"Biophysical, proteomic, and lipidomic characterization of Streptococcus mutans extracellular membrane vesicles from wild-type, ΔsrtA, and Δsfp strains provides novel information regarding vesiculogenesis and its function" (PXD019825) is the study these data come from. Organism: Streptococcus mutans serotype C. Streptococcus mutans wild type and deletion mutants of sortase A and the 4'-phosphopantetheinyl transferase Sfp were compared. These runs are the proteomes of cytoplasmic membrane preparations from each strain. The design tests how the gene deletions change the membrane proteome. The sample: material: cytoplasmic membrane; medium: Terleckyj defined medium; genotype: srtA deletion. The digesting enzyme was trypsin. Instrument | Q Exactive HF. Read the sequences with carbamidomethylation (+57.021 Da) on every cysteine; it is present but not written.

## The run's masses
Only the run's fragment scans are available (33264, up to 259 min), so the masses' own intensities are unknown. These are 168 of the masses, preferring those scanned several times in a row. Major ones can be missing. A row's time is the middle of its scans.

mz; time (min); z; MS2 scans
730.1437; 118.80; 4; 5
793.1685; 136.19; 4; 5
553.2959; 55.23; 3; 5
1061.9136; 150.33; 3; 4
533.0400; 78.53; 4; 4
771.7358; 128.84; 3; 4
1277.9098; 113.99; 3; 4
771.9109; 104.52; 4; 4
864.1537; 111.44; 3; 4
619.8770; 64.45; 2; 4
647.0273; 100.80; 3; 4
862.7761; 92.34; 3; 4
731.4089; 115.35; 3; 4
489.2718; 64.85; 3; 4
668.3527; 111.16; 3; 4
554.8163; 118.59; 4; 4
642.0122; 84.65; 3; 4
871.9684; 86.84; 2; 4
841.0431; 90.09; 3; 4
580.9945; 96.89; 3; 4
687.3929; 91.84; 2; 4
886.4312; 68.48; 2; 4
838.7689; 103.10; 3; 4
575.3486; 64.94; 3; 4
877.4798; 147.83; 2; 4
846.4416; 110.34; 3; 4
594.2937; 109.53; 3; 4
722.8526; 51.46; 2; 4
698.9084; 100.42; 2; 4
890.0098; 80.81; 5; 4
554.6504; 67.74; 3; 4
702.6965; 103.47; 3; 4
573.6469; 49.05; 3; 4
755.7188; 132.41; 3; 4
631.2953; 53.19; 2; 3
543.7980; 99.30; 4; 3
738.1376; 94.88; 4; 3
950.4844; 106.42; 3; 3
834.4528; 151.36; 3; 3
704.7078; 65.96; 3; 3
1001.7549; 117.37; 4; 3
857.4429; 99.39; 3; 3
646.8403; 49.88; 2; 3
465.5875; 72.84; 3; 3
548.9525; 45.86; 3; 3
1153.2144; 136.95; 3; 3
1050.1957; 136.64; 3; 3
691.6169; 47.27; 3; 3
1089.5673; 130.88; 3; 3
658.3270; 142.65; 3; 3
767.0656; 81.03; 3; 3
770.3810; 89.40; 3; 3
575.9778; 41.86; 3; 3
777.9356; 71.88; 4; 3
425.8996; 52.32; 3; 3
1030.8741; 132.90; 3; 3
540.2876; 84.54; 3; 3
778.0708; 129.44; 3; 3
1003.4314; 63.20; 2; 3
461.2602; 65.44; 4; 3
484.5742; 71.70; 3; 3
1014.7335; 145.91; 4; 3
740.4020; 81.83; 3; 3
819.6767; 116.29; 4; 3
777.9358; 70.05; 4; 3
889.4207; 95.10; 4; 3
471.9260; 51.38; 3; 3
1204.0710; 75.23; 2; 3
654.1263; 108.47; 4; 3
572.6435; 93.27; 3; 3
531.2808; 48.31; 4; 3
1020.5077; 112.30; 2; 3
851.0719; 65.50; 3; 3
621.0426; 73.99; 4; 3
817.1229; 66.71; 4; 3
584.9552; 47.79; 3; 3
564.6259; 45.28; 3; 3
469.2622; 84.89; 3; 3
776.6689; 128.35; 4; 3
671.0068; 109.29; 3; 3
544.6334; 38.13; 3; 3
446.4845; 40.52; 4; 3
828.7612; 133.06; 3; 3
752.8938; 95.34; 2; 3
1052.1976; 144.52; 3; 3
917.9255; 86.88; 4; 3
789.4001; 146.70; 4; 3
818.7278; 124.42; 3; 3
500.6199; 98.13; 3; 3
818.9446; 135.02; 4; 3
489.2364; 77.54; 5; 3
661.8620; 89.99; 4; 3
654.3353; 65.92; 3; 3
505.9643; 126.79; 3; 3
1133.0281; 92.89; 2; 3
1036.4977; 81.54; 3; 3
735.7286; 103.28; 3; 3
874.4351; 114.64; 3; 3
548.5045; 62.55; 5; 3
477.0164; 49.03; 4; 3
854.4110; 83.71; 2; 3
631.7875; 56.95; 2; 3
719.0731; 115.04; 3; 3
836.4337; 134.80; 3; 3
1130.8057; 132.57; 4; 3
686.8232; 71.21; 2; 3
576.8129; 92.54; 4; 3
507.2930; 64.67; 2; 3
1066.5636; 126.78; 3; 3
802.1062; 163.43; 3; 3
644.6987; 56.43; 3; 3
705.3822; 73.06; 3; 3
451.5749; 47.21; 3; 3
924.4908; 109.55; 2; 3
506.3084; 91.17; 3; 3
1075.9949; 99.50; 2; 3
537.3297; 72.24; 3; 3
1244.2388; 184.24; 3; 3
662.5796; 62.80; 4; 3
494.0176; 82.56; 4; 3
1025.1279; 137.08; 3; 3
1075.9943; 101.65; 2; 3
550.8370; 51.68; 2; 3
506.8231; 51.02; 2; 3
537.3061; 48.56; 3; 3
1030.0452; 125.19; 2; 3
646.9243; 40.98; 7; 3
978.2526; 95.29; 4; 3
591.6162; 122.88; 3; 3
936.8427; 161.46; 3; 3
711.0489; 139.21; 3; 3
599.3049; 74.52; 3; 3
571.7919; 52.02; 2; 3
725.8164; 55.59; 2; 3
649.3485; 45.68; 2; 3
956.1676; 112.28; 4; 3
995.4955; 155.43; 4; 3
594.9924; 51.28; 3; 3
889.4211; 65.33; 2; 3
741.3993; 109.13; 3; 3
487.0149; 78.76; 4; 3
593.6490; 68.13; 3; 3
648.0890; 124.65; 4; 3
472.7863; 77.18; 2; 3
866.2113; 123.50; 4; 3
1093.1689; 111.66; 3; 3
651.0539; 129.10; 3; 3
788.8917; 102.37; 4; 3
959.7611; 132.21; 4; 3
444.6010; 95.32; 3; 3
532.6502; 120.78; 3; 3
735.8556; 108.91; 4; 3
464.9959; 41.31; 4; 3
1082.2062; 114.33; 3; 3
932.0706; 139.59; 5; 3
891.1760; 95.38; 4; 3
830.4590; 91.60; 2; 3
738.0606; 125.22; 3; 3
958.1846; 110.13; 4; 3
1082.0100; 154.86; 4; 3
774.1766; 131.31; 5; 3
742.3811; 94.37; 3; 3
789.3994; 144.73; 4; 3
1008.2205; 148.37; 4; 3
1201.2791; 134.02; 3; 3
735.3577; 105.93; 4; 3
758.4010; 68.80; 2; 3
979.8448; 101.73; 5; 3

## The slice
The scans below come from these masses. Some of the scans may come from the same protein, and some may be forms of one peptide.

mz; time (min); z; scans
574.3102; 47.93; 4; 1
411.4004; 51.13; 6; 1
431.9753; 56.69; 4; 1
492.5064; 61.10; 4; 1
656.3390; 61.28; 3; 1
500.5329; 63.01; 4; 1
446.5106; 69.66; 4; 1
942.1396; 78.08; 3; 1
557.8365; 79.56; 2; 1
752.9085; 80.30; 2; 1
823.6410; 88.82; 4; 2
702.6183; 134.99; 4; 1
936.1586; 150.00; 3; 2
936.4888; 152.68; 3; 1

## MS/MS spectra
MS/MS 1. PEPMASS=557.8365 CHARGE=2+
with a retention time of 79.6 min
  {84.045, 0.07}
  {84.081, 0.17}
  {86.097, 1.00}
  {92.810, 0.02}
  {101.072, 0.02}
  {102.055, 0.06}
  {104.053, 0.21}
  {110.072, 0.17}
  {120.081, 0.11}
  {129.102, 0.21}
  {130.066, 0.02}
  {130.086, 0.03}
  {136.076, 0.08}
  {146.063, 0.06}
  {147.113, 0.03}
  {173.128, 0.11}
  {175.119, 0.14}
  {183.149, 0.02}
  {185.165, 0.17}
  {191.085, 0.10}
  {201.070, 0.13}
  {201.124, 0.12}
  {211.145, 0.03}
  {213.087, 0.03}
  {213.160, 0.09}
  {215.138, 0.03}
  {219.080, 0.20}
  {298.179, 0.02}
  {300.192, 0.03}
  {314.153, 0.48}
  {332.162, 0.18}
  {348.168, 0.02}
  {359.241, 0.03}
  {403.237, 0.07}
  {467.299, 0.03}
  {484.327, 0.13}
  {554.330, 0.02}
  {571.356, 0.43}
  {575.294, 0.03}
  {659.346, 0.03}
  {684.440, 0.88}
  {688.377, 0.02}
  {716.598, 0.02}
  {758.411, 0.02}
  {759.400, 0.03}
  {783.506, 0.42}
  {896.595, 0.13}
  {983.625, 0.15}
Identified fragments: 175.119 [y1 +R], 484.327 [y4 +PLV], 571.356 [y5 +S], 684.440 [y6 +I], 783.506 [y7 +V], 896.595 [y8 +L], 983.625 [y9 +S], 219.080 [b2 +MS], 332.162 [b3 +L], 467.299 [y4-NH3], 554.330 [y5-NH3], 201.070 [b2-H2O], 314.153 [b3-H2O], 191.085 [a2], 173.128 [internal-SL-CO], 183.149 [internal-PL-CO], 185.165 [internal-LV-CO], 201.124 [internal-SL], 211.145 [internal-PL], 213.160 [internal-LV], 298.179 [internal-ISP], 300.192 [internal-SLV], 86.097 [Imm-L/I], 104.053 [Imm-M]
Suggested sequence: MSLVISPLVR [99%]

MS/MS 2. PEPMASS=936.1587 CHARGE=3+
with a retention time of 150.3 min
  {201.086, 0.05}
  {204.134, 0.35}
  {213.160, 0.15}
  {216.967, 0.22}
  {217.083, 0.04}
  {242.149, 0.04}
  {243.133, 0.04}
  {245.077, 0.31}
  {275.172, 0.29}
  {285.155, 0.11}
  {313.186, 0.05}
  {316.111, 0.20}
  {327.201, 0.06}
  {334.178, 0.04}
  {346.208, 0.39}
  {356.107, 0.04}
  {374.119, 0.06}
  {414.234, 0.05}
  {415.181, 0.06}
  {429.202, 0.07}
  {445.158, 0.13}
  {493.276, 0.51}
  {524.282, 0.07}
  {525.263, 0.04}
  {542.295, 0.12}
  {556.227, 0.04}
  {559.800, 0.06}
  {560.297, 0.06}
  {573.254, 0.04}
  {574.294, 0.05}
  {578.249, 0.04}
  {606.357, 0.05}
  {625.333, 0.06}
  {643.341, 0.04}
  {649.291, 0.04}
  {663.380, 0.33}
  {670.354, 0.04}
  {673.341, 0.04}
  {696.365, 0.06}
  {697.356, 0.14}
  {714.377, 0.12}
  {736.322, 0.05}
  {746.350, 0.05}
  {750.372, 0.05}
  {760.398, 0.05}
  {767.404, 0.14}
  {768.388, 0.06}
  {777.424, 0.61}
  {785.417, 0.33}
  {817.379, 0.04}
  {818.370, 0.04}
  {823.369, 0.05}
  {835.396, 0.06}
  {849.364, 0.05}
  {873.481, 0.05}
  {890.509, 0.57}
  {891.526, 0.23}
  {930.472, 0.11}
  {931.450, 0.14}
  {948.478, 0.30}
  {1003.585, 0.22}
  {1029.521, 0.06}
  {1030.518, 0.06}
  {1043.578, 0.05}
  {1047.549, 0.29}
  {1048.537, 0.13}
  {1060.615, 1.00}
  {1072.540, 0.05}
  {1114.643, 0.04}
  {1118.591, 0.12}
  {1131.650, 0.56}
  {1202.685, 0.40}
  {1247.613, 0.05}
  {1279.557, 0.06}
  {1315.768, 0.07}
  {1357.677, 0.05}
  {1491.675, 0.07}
Identified fragments: 204.134 [y2 +GK], 275.172 [y3 +A], 346.208 [y4 +A], 493.276 [y5 +F], 606.357 [y6 +L], 663.380 [y7 +G], 777.424 [y8 +N], 890.509 [y9 +L], 1003.585 [y10 +L], 1060.615 [y11 +G], 1131.650 [y12 +A], 1202.685 [y13 +A], 1315.768 [y14 +L], 213.160 [b2 +VI], 327.201 [b3 +N], 414.234 [b4 +S], 542.295 [b6 +GA], 643.341 [b7 +T], 714.377 [b8 +A], 785.417 [b9 +A], 948.478 [b10 +Y], 1047.549 [b11 +V], 1118.591 [b12 +A], 1247.613 [b13 +E], 1491.675 [b15 +DE], 760.398 [y8-NH3], 873.481 [y9-NH3], 1043.578 [y11-NH3], 524.282 [b6-H2O], 525.263 [b6-NH3], 625.333 [b7-H2O], 696.365 [b8-H2O], 697.356 [b8-NH3], 767.404 [b9-H2O], 768.388 [b9-NH3], 931.450 [b10-NH3], 1029.521 [b11-H2O], 1030.518 [b11-NH3], 930.472 [p-NH3+++], 201.086 [internal-AE], 217.083 [internal-ED-CO], 242.149 [internal-AGL], 243.133 [internal-EL], 245.077 [internal-ED], 285.155 [internal-LNG], 313.186 [internal-LAAG], 316.111 [internal-AED], 334.178 [internal-AYV], 356.107 [internal-EDE-H2O], 374.119 [internal-EDE], 415.181 [internal-VAED], 445.158 [internal-AEDE]
Suggested sequence: VINSGATAAYVAEDELAAGLLNGLFAAGK [99%]

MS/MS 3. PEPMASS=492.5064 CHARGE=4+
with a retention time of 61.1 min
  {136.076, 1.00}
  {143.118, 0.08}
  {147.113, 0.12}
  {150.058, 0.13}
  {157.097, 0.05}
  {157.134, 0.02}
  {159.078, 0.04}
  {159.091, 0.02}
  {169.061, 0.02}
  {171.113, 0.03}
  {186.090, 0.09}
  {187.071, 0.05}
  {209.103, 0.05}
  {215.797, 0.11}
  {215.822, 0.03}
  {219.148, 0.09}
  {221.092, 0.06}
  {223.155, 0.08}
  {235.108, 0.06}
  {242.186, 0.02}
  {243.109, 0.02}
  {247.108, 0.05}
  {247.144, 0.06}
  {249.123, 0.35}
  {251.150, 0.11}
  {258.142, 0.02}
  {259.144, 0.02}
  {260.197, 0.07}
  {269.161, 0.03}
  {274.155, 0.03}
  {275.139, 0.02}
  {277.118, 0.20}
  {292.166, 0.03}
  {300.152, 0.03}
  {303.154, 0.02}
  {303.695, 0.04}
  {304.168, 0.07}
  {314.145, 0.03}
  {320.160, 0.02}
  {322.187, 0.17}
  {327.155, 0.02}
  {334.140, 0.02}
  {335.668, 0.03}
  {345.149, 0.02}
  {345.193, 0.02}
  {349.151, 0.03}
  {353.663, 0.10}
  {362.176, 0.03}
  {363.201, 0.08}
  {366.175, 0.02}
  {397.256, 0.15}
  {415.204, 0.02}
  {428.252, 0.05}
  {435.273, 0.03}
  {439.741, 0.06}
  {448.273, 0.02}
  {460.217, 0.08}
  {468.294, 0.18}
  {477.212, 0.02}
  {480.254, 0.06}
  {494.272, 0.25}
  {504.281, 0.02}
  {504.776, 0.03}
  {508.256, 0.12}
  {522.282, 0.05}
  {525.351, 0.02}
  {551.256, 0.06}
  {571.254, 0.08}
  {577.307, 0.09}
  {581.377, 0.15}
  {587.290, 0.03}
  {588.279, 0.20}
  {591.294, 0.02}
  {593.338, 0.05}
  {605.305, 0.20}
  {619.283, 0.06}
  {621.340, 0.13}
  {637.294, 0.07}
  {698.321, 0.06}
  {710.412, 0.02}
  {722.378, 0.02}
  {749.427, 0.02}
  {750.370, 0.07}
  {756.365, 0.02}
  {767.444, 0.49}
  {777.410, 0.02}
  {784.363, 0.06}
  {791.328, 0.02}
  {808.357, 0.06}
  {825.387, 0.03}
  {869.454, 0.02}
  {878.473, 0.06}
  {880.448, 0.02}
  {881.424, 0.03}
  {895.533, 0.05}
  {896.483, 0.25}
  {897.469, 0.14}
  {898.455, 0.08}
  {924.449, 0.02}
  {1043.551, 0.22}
Identified fragments: 147.113 [y1 +K], 260.197 [y2 +I], 397.256 [y3 +H], 468.294 [y4 +A], 581.377 [y5 +L], 710.412 [y6 +E], 767.444 [y7 +G], 896.483 [y8 +E], 1043.551 [y9 +F], 522.282 [y9++], 292.166 [b2 +KY], 363.201 [b3 +A], 605.305 [b5 +NQ], 303.154 [b5++], 825.387 [b7 +YG], 924.449 [b8 +V], 750.370 [b13++], 242.186 [y2-H2O], 749.427 [y7-H2O], 878.473 [y8-H2O], 439.741 [y8-H2O++], 274.155 [b2-H2O], 275.139 [b2-NH3], 345.193 [b3-H2O], 460.217 [b4-NH3], 587.290 [b5-H2O], 588.279 [b5-NH3], 808.357 [b7-NH3], 577.307 [a5], 157.097 [internal-GV], 159.078 [internal-EG-CO], 169.061 [internal-EG-H2O], 187.071 [internal-EG], 209.103 [internal-AH], 219.148 [internal-VF-CO], 221.092 [internal-YG], 223.155 [internal-HI-CO], 235.108 [internal-YA], 243.109 [internal-NQ], 247.144 [internal-VF], 249.123 [internal-FE-CO], 251.150 [internal-HI], 277.118 [internal-FE], 304.168 [internal-GVF], 314.145 [internal-ANQ], 320.160 [internal-YGV], 322.187 [internal-LAH], 334.140 [internal-FEG], 349.151 [internal-YAN], 435.273 [internal-LAHI], 477.212 [internal-YANQ], 136.076 [Imm-Y]
Suggested sequence: KYANQYGVFEGELAHIK [99%]

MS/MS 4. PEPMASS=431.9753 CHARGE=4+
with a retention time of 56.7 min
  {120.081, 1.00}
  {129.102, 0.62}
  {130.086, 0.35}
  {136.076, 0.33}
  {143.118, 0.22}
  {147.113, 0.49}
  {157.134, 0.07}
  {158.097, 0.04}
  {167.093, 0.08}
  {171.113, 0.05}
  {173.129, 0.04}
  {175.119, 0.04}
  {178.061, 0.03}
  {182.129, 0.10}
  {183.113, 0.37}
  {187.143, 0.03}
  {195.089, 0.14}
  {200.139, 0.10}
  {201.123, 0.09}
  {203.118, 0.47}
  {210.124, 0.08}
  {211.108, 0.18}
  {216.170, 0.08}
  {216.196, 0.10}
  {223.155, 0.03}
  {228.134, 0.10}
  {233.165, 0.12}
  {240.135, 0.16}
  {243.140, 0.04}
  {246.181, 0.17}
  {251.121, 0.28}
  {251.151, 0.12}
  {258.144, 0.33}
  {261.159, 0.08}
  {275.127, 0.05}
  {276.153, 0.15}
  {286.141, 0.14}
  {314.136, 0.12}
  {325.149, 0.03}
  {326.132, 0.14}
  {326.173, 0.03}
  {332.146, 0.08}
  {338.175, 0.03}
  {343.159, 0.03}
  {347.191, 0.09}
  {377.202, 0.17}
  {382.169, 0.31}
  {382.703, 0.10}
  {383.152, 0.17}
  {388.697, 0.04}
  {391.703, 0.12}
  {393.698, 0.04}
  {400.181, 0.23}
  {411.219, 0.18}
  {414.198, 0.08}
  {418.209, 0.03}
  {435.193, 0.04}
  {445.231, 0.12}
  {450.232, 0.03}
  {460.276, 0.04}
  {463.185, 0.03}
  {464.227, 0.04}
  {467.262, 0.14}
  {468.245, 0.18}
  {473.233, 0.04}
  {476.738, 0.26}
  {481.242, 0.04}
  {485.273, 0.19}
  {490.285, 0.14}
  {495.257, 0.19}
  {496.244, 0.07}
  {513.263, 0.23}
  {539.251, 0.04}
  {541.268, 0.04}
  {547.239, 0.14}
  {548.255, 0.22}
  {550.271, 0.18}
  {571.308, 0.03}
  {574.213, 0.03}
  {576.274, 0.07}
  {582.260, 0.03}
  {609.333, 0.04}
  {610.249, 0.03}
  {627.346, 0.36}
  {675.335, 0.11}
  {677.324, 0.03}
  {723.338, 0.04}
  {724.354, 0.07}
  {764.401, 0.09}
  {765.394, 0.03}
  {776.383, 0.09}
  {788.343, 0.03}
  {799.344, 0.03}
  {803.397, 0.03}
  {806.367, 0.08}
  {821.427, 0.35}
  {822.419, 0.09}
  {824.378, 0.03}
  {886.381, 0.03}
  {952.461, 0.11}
Identified fragments: 147.113 [y1 +K], 276.153 [y2 +E], 377.202 [y3 +T], 490.285 [y4 +L], 627.346 [y5 +H], 764.401 [y6 +H], 382.703 [y6++], 821.427 [y7 +G], 411.219 [y7++], 952.461 [y8 +M], 476.738 [y8++], 550.271 [y9++ +F], 228.134 [b2 +QV], 343.159 [b3 +D], 400.181 [b4 +G], 513.263 [b5 +I], 450.232 [b12+++], 129.102 [y1-H2O], 130.086 [y1-NH3], 258.144 [y2-H2O], 210.124 [b2-H2O], 211.108 [b2-NH3], 325.149 [b3-H2O], 326.132 [b3-NH3], 382.169 [b4-H2O], 383.152 [b4-NH3], 495.257 [b5-H2O], 496.244 [b5-NH3], 609.333 [b6-NH3], 541.268 [b10-NH3++], 200.139 [a2], 485.273 [a5], 143.118 [internal-GI-CO], 167.093 [internal-GH-CO], 171.113 [internal-GI], 195.089 [internal-GH], 223.155 [internal-HL-CO], 233.165 [internal-IF-CO], 251.151 [internal-HL], 261.159 [internal-IF], 275.127 [internal-HH], 286.141 [internal-DGI], 332.146 [internal-GHH], 445.231 [internal-GHHL], 463.185 [internal-MGHH], 481.242 [internal-HLTE], 120.081 [Imm-F]
Suggested sequence: QVDGIIFMGHHLTEK [99%]

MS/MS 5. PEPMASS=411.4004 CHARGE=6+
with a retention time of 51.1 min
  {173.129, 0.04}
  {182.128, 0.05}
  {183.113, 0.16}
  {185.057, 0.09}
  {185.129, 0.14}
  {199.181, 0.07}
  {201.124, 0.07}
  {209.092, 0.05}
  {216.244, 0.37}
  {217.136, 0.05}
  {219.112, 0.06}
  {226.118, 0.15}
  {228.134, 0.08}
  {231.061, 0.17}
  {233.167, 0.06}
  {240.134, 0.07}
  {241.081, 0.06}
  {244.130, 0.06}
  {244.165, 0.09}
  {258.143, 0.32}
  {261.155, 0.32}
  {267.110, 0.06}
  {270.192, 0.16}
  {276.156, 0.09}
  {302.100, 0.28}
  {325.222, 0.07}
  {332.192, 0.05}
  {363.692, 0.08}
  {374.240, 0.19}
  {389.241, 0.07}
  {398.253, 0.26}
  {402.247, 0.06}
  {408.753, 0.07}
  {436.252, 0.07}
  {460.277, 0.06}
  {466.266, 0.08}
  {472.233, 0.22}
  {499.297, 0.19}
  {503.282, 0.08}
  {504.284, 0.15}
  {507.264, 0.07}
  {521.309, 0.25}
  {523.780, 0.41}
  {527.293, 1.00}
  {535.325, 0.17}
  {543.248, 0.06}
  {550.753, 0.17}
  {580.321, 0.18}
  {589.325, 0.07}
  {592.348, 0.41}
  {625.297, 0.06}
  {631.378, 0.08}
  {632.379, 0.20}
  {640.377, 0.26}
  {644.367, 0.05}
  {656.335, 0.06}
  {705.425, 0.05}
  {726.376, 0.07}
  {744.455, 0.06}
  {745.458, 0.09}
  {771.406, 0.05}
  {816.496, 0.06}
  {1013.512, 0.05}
Identified fragments: 276.156 [y2 +EK], 389.241 [y3 +I], 460.277 [y4 +A], 589.325 [y5 +E], 726.376 [y6 +H], 363.692 [y6++], 1013.512 [y9 +SSI], 507.264 [y9++], 228.134 [b2 +QV], 258.143 [y2-H2O], 436.252 [b4-NH3], 535.325 [b5-NH3]
Suggested sequence: QVKPVKPSDDKLLSSIHEAIEK at M+2 [90%]

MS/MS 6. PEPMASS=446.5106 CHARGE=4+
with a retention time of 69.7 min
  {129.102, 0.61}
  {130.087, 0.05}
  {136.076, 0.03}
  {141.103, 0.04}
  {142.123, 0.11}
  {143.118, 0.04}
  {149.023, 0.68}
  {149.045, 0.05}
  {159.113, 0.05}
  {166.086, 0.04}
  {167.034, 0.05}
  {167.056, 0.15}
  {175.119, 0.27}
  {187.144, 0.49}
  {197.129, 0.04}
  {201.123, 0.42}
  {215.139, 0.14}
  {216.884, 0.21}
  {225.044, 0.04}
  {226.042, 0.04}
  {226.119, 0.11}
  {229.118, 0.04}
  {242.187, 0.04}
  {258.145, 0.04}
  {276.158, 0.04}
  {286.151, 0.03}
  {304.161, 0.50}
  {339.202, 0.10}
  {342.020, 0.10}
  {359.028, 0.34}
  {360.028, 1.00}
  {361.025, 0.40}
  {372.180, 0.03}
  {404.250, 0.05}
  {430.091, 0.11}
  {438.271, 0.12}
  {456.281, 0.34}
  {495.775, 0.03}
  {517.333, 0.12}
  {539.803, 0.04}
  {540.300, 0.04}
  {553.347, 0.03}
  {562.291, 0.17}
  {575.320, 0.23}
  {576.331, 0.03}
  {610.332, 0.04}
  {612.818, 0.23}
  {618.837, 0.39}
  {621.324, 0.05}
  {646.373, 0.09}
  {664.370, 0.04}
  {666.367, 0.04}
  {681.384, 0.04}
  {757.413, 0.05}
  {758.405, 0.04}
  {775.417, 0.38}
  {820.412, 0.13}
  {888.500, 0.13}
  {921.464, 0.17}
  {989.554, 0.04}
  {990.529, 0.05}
Identified fragments: 276.158 [y2 +EK], 404.250 [y3 +K], 517.333 [y4 +L], 646.373 [y5 +E], 775.417 [y6 +E], 888.500 [y7 +I], 989.554 [y8 +T], 664.370 [y11++ +PQL], 229.118 [b2 +DL], 456.281 [b4 +KV], 681.384 [b6 +PQ], 129.102 [y1-H2O], 130.087 [y1-NH3], 258.145 [y2-H2O], 757.413 [y6-H2O], 339.202 [b3-H2O], 438.271 [b4-H2O], 201.123 [a2]
Suggested sequence: DLKVPQLTIEELKEK [99%]

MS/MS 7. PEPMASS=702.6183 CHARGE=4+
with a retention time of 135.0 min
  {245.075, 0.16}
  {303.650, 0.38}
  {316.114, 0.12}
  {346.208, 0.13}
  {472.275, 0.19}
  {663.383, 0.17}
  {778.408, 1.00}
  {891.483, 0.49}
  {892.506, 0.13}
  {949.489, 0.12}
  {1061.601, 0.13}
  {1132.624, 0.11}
Compared with scan 2, this peptide measures about 0.99 Da heavier. The peaks in common include scan 2's y4 and y7. Moved by the same mass: that scan's y8 to 778.408, y9 to 891.483, y11 to 1061.601, y12 to 1132.624.
Identified fragments: 346.208 [y4], 663.383 [y7 +GLF], 778.408 [y8 +N[Deamidated]], 891.483 [y9 +L], 1061.601 [y11 +GL], 1132.624 [y12 +A], 245.075 [internal-ED], 316.114 [internal-AED]
Suggested sequence: VINSGATAAYVAEDELAAGLLN[Deamidated]GLFAAGK [60%]

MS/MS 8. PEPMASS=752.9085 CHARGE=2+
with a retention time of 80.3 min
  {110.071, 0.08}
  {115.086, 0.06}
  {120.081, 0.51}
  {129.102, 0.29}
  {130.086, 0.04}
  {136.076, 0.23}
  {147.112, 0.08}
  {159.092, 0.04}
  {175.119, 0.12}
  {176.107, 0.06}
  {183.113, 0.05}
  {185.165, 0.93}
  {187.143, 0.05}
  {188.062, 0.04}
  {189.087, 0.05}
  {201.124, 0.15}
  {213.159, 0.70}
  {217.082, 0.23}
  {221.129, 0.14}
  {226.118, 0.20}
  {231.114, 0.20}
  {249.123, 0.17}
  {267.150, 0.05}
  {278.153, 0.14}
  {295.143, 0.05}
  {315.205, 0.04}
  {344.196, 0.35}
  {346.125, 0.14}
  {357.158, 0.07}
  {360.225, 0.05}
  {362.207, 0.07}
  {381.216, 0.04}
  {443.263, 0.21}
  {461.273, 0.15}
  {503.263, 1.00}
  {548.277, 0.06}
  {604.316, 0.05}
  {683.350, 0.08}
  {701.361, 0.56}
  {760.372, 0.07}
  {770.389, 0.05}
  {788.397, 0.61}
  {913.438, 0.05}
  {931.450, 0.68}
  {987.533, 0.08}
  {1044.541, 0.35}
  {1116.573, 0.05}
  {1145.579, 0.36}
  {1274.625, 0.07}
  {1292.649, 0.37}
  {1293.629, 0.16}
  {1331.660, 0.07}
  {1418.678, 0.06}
Identified fragments: none made
Suggested sequence: no reliable match

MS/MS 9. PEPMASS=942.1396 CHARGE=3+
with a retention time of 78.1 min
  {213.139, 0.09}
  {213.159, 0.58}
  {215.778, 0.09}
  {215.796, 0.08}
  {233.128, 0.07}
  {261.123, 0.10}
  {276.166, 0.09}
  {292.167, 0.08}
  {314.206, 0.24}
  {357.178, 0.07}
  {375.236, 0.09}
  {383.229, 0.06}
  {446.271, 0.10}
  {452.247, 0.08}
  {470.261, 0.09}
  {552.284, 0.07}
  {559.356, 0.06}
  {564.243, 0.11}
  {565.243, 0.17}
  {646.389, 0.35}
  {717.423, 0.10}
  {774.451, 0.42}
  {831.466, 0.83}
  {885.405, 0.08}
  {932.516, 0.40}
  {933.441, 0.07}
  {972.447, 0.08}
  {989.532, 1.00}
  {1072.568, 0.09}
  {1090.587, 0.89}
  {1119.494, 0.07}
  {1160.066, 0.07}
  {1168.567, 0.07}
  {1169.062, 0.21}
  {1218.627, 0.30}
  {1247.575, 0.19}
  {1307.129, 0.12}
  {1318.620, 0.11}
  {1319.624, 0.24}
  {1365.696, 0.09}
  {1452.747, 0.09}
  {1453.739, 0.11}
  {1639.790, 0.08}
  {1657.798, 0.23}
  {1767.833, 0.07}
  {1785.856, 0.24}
Identified fragments: 276.166 [y2 +TR], 375.236 [y3 +V], 446.271 [y4 +A], 559.356 [y5 +L], 646.389 [y6 +S], 717.423 [y7 +A], 774.451 [y8 +G], 831.466 [y9 +G], 932.516 [y10 +T], 989.532 [y11 +G], 1090.587 [y12 +T], 1218.627 [y13 +Q], 1365.696 [y14 +F], 1452.747 [y15 +S], 1785.856 [y18 +EGF], 1169.062 [y22++], 213.159 [b2 +VI], 314.206 [b3 +T], 1168.567 [b10], 1072.568 [y12-H2O], 1639.790 [y17-NH3], 1767.833 [y18-H2O], 1160.066 [y22-H2O++], 1247.575 [y24-NH3++], 383.229 [b4-H2O], 470.261 [b5-H2O], 233.128 [internal-PY-CO], 261.123 [internal-PY], 292.167 [internal-YK], 552.284 [internal-PYYK], 1453.739 [y15 isotope]
Suggested sequence: VITSSPYYKEGFSFQTGTGGASLAVTR [99%]

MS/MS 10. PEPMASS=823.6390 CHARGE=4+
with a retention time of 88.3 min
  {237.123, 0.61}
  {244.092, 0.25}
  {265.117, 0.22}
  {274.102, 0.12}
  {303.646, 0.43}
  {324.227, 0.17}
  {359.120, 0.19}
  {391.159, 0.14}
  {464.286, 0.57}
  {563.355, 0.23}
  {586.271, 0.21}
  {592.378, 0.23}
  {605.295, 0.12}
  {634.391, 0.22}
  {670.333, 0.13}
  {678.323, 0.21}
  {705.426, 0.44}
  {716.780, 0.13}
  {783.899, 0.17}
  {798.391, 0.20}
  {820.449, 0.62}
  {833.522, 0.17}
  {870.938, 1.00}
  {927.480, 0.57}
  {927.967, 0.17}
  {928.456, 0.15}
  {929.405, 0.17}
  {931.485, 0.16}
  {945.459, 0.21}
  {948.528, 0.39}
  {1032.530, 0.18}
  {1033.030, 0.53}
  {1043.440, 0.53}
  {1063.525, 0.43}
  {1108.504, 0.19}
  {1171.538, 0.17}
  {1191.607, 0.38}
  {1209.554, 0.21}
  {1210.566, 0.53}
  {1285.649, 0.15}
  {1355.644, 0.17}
Identified fragments: none made
Suggested sequence: no peptide assigned

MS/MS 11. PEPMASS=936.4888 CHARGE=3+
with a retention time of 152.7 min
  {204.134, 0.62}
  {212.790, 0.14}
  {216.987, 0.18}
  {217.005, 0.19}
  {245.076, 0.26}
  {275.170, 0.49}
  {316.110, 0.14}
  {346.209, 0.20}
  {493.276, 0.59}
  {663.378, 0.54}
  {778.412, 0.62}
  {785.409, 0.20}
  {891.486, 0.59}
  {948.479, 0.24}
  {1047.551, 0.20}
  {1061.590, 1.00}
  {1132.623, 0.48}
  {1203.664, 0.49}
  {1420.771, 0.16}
Relative to scan 2, this peptide measures about 0.99 Da heavier. Shared peaks include scan 2's b9, b10, b11, y2, y3, y4, y5 and y7. Moved by the same mass: that scan's y8 to 778.412, y9 to 891.486, y11 to 1061.590, y12 to 1132.623, y13 to 1203.664.
Identified fragments: 204.134 [y2 +GK], 275.170 [y3 +A], 346.209 [y4 +A], 493.276 [y5 +F], 663.378 [y7 +GL], 778.412 [y8 +N[Deamidated]], 891.486 [y9 +L], 1061.590 [y11 +GL], 1132.623 [y12 +A], 1203.664 [y13 +A], 785.409 [b9], 948.479 [b10 +Y], 1047.551 [b11 +V], 245.076 [internal-ED], 316.110 [internal-AED]
Suggested sequence: VINSGATAAYVAEDELAAGLLN[Deamidated]GLFAAGK [90%]

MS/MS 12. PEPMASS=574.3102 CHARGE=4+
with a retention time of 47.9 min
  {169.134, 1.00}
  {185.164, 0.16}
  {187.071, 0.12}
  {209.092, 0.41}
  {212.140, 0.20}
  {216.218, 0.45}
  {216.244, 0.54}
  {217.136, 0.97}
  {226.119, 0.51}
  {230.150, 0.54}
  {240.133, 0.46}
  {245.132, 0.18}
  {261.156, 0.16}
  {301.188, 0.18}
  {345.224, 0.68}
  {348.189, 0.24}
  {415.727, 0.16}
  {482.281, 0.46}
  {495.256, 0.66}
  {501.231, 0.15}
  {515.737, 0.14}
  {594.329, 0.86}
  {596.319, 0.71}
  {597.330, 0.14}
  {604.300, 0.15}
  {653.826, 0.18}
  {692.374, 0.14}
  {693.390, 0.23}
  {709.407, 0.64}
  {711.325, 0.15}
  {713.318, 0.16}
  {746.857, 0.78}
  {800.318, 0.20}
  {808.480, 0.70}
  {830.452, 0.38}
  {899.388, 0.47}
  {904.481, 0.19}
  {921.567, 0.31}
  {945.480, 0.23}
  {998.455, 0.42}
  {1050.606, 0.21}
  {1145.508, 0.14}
Identified fragments: 345.224 [y3 +GIR], 482.281 [y4 +H], 596.319 [y5 +N], 709.407 [y6 +L], 808.480 [y7 +V], 921.567 [y8 +I], 1050.606 [y9 +E], 904.481 [y15++], 245.132 [b2 +IM], 692.374 [y6-NH3], 217.136 [a2], 501.231 [internal-NKEE]
Suggested sequence: IMNKEELEEKEIVLNHGIR [99%]
Apparently also in the isolation window: TKADVDFDHVVFSNK (3+), giving 230.150 [b2], 261.156 [y2], 301.188 [b3], 348.189 [y3], 495.256 [y4], 594.329 [y5], 693.390 [y6], 830.452 [y7], 945.480 [y8]

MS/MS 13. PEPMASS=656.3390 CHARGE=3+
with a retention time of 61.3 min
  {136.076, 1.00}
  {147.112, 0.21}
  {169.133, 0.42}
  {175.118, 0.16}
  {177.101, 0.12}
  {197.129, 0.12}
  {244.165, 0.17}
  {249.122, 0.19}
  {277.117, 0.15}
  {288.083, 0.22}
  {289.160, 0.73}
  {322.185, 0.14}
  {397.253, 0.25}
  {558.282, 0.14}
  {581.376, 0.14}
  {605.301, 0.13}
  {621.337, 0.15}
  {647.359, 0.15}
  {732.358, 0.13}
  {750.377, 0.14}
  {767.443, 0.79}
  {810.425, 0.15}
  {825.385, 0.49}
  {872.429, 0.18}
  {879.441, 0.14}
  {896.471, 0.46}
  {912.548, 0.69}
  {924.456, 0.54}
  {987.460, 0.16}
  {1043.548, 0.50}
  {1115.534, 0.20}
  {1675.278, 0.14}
Same neutral mass as scan 3, in a different charge state and at about the same time. Recurring here: scan 3's b7, b8, y1, y3, y5, y7, y8 and y9.
Identified fragments: 147.112 [y1 +K], 397.253 [y3 +HI], 581.376 [y5 +LA], 767.443 [y7 +GE], 896.471 [y8 +E], 1043.548 [y9 +F], 605.301 [b5], 825.385 [b7 +YG], 924.456 [b8 +V], 249.122 [internal-FE-CO], 277.117 [internal-FE], 322.185 [internal-LAH], 136.076 [Imm-Y]
Suggested sequence: KYANQYGVFEGELAHIK [99%]

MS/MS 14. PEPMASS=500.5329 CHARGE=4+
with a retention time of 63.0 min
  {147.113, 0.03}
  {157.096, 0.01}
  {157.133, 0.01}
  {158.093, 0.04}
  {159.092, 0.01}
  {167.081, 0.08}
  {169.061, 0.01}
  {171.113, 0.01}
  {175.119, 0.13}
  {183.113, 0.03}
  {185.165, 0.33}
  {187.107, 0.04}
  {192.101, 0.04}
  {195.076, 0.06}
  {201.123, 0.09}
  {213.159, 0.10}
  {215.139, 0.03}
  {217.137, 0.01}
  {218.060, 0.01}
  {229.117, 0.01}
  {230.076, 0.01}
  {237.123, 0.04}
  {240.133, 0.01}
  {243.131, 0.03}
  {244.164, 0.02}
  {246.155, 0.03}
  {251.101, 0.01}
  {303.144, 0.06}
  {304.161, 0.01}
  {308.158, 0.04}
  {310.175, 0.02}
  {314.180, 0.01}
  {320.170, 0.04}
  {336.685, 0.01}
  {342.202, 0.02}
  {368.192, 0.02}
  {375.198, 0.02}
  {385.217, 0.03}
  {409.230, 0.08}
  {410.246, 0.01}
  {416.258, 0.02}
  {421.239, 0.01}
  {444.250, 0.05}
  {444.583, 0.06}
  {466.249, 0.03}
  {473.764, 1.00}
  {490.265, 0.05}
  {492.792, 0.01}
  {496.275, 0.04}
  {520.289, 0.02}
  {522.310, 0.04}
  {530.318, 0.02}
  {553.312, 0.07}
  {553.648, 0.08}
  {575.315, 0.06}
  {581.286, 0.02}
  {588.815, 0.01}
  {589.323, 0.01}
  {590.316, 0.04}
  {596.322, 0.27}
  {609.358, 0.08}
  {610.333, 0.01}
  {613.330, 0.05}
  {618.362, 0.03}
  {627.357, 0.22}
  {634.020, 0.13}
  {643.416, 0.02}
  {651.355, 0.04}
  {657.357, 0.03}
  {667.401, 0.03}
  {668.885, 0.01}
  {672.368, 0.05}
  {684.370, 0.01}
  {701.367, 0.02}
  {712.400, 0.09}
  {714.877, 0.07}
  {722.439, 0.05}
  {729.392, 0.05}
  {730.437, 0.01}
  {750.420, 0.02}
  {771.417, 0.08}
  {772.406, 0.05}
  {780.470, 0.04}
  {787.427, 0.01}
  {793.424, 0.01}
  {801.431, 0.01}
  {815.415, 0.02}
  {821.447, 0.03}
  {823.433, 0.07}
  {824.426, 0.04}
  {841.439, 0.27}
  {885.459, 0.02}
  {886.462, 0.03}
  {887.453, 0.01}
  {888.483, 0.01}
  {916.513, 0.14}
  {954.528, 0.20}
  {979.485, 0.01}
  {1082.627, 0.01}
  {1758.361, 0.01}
Identified fragments: 175.119 [y1 +R], 246.155 [y2 +A], 416.258 [y4 +AV], 627.357 [y6 +PN], 314.180 [y6++], 473.764 [y8++ +YR], 444.250 [y11+++ +RLD], 520.289 [y13+++ +ID], 553.312 [y14+++ +V], 596.322 [y15+++ +E], 634.020 [y16+++ +L], 213.159 [b2 +VL], 342.202 [b3 +E], 158.093 [y1-NH3], 610.333 [y6-NH3], 657.357 [y11-NH3++], 714.877 [y12-NH3++], 771.417 [y13-NH3++], 885.459 [y15-NH3++], 185.165 [a2], 496.275 [p-NH3++++], 171.113 [internal-AV], 201.123 [internal-EV-CO], 229.117 [internal-EV], 320.170 [internal-YR], 385.217 [internal-IDR], 444.583 [y11+++ isotope], 553.648 [y14+++ isotope]
Suggested sequence: VLEVIDRLDYRPNAVAR [99%]

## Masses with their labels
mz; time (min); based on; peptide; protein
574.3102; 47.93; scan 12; IMNKEELEEKEIVLNHGIR; ccpA
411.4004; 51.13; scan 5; QVKPVKPSDDKLLSSIHEAIEK at M+2; cilA
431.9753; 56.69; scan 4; QVDGIIFMGHHLTEK; ccpA
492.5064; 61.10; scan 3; KYANQYGVFEGELAHIK; cilA
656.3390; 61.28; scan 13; KYANQYGVFEGELAHIK; cilA
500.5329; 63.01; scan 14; VLEVIDRLDYRPNAVAR; ccpA
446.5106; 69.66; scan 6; DLKVPQLTIEELKEK; cilA
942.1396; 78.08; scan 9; VITSSPYYKEGFSFQTGTGGASLAVTR; cilA
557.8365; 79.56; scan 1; MSLVISPLVR; cilA
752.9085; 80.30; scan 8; not assigned; -
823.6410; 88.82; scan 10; not assigned; -
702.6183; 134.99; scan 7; VINSGATAAYVAEDELAAGLLN[Deamidated]GLFAAGK (uncertain); ccpA, if the peptide is right
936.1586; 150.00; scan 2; VINSGATAAYVAEDELAAGLLNGLFAAGK; ccpA
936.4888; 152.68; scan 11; VINSGATAAYVAEDELAAGLLN[Deamidated]GLFAAGK; ccpA

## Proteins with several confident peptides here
- Scans 1, 3, 5, 6, 9 and 13: 5 peptides of Citrate lyase alpha chain (cilA, Q8DUC1). These scans cover residues 13-29, 37-58, 263-289, 409-418 and 462-476 of its 511 residues.
- Scans 2, 4, 11, 12 and 14: 4 peptides of Catabolite control protein A (ccpA, O07329). These scans cover residues 41-57, 120-134, 236-264 and 309-327 of its 333 residues. Scan 7 may belong here too.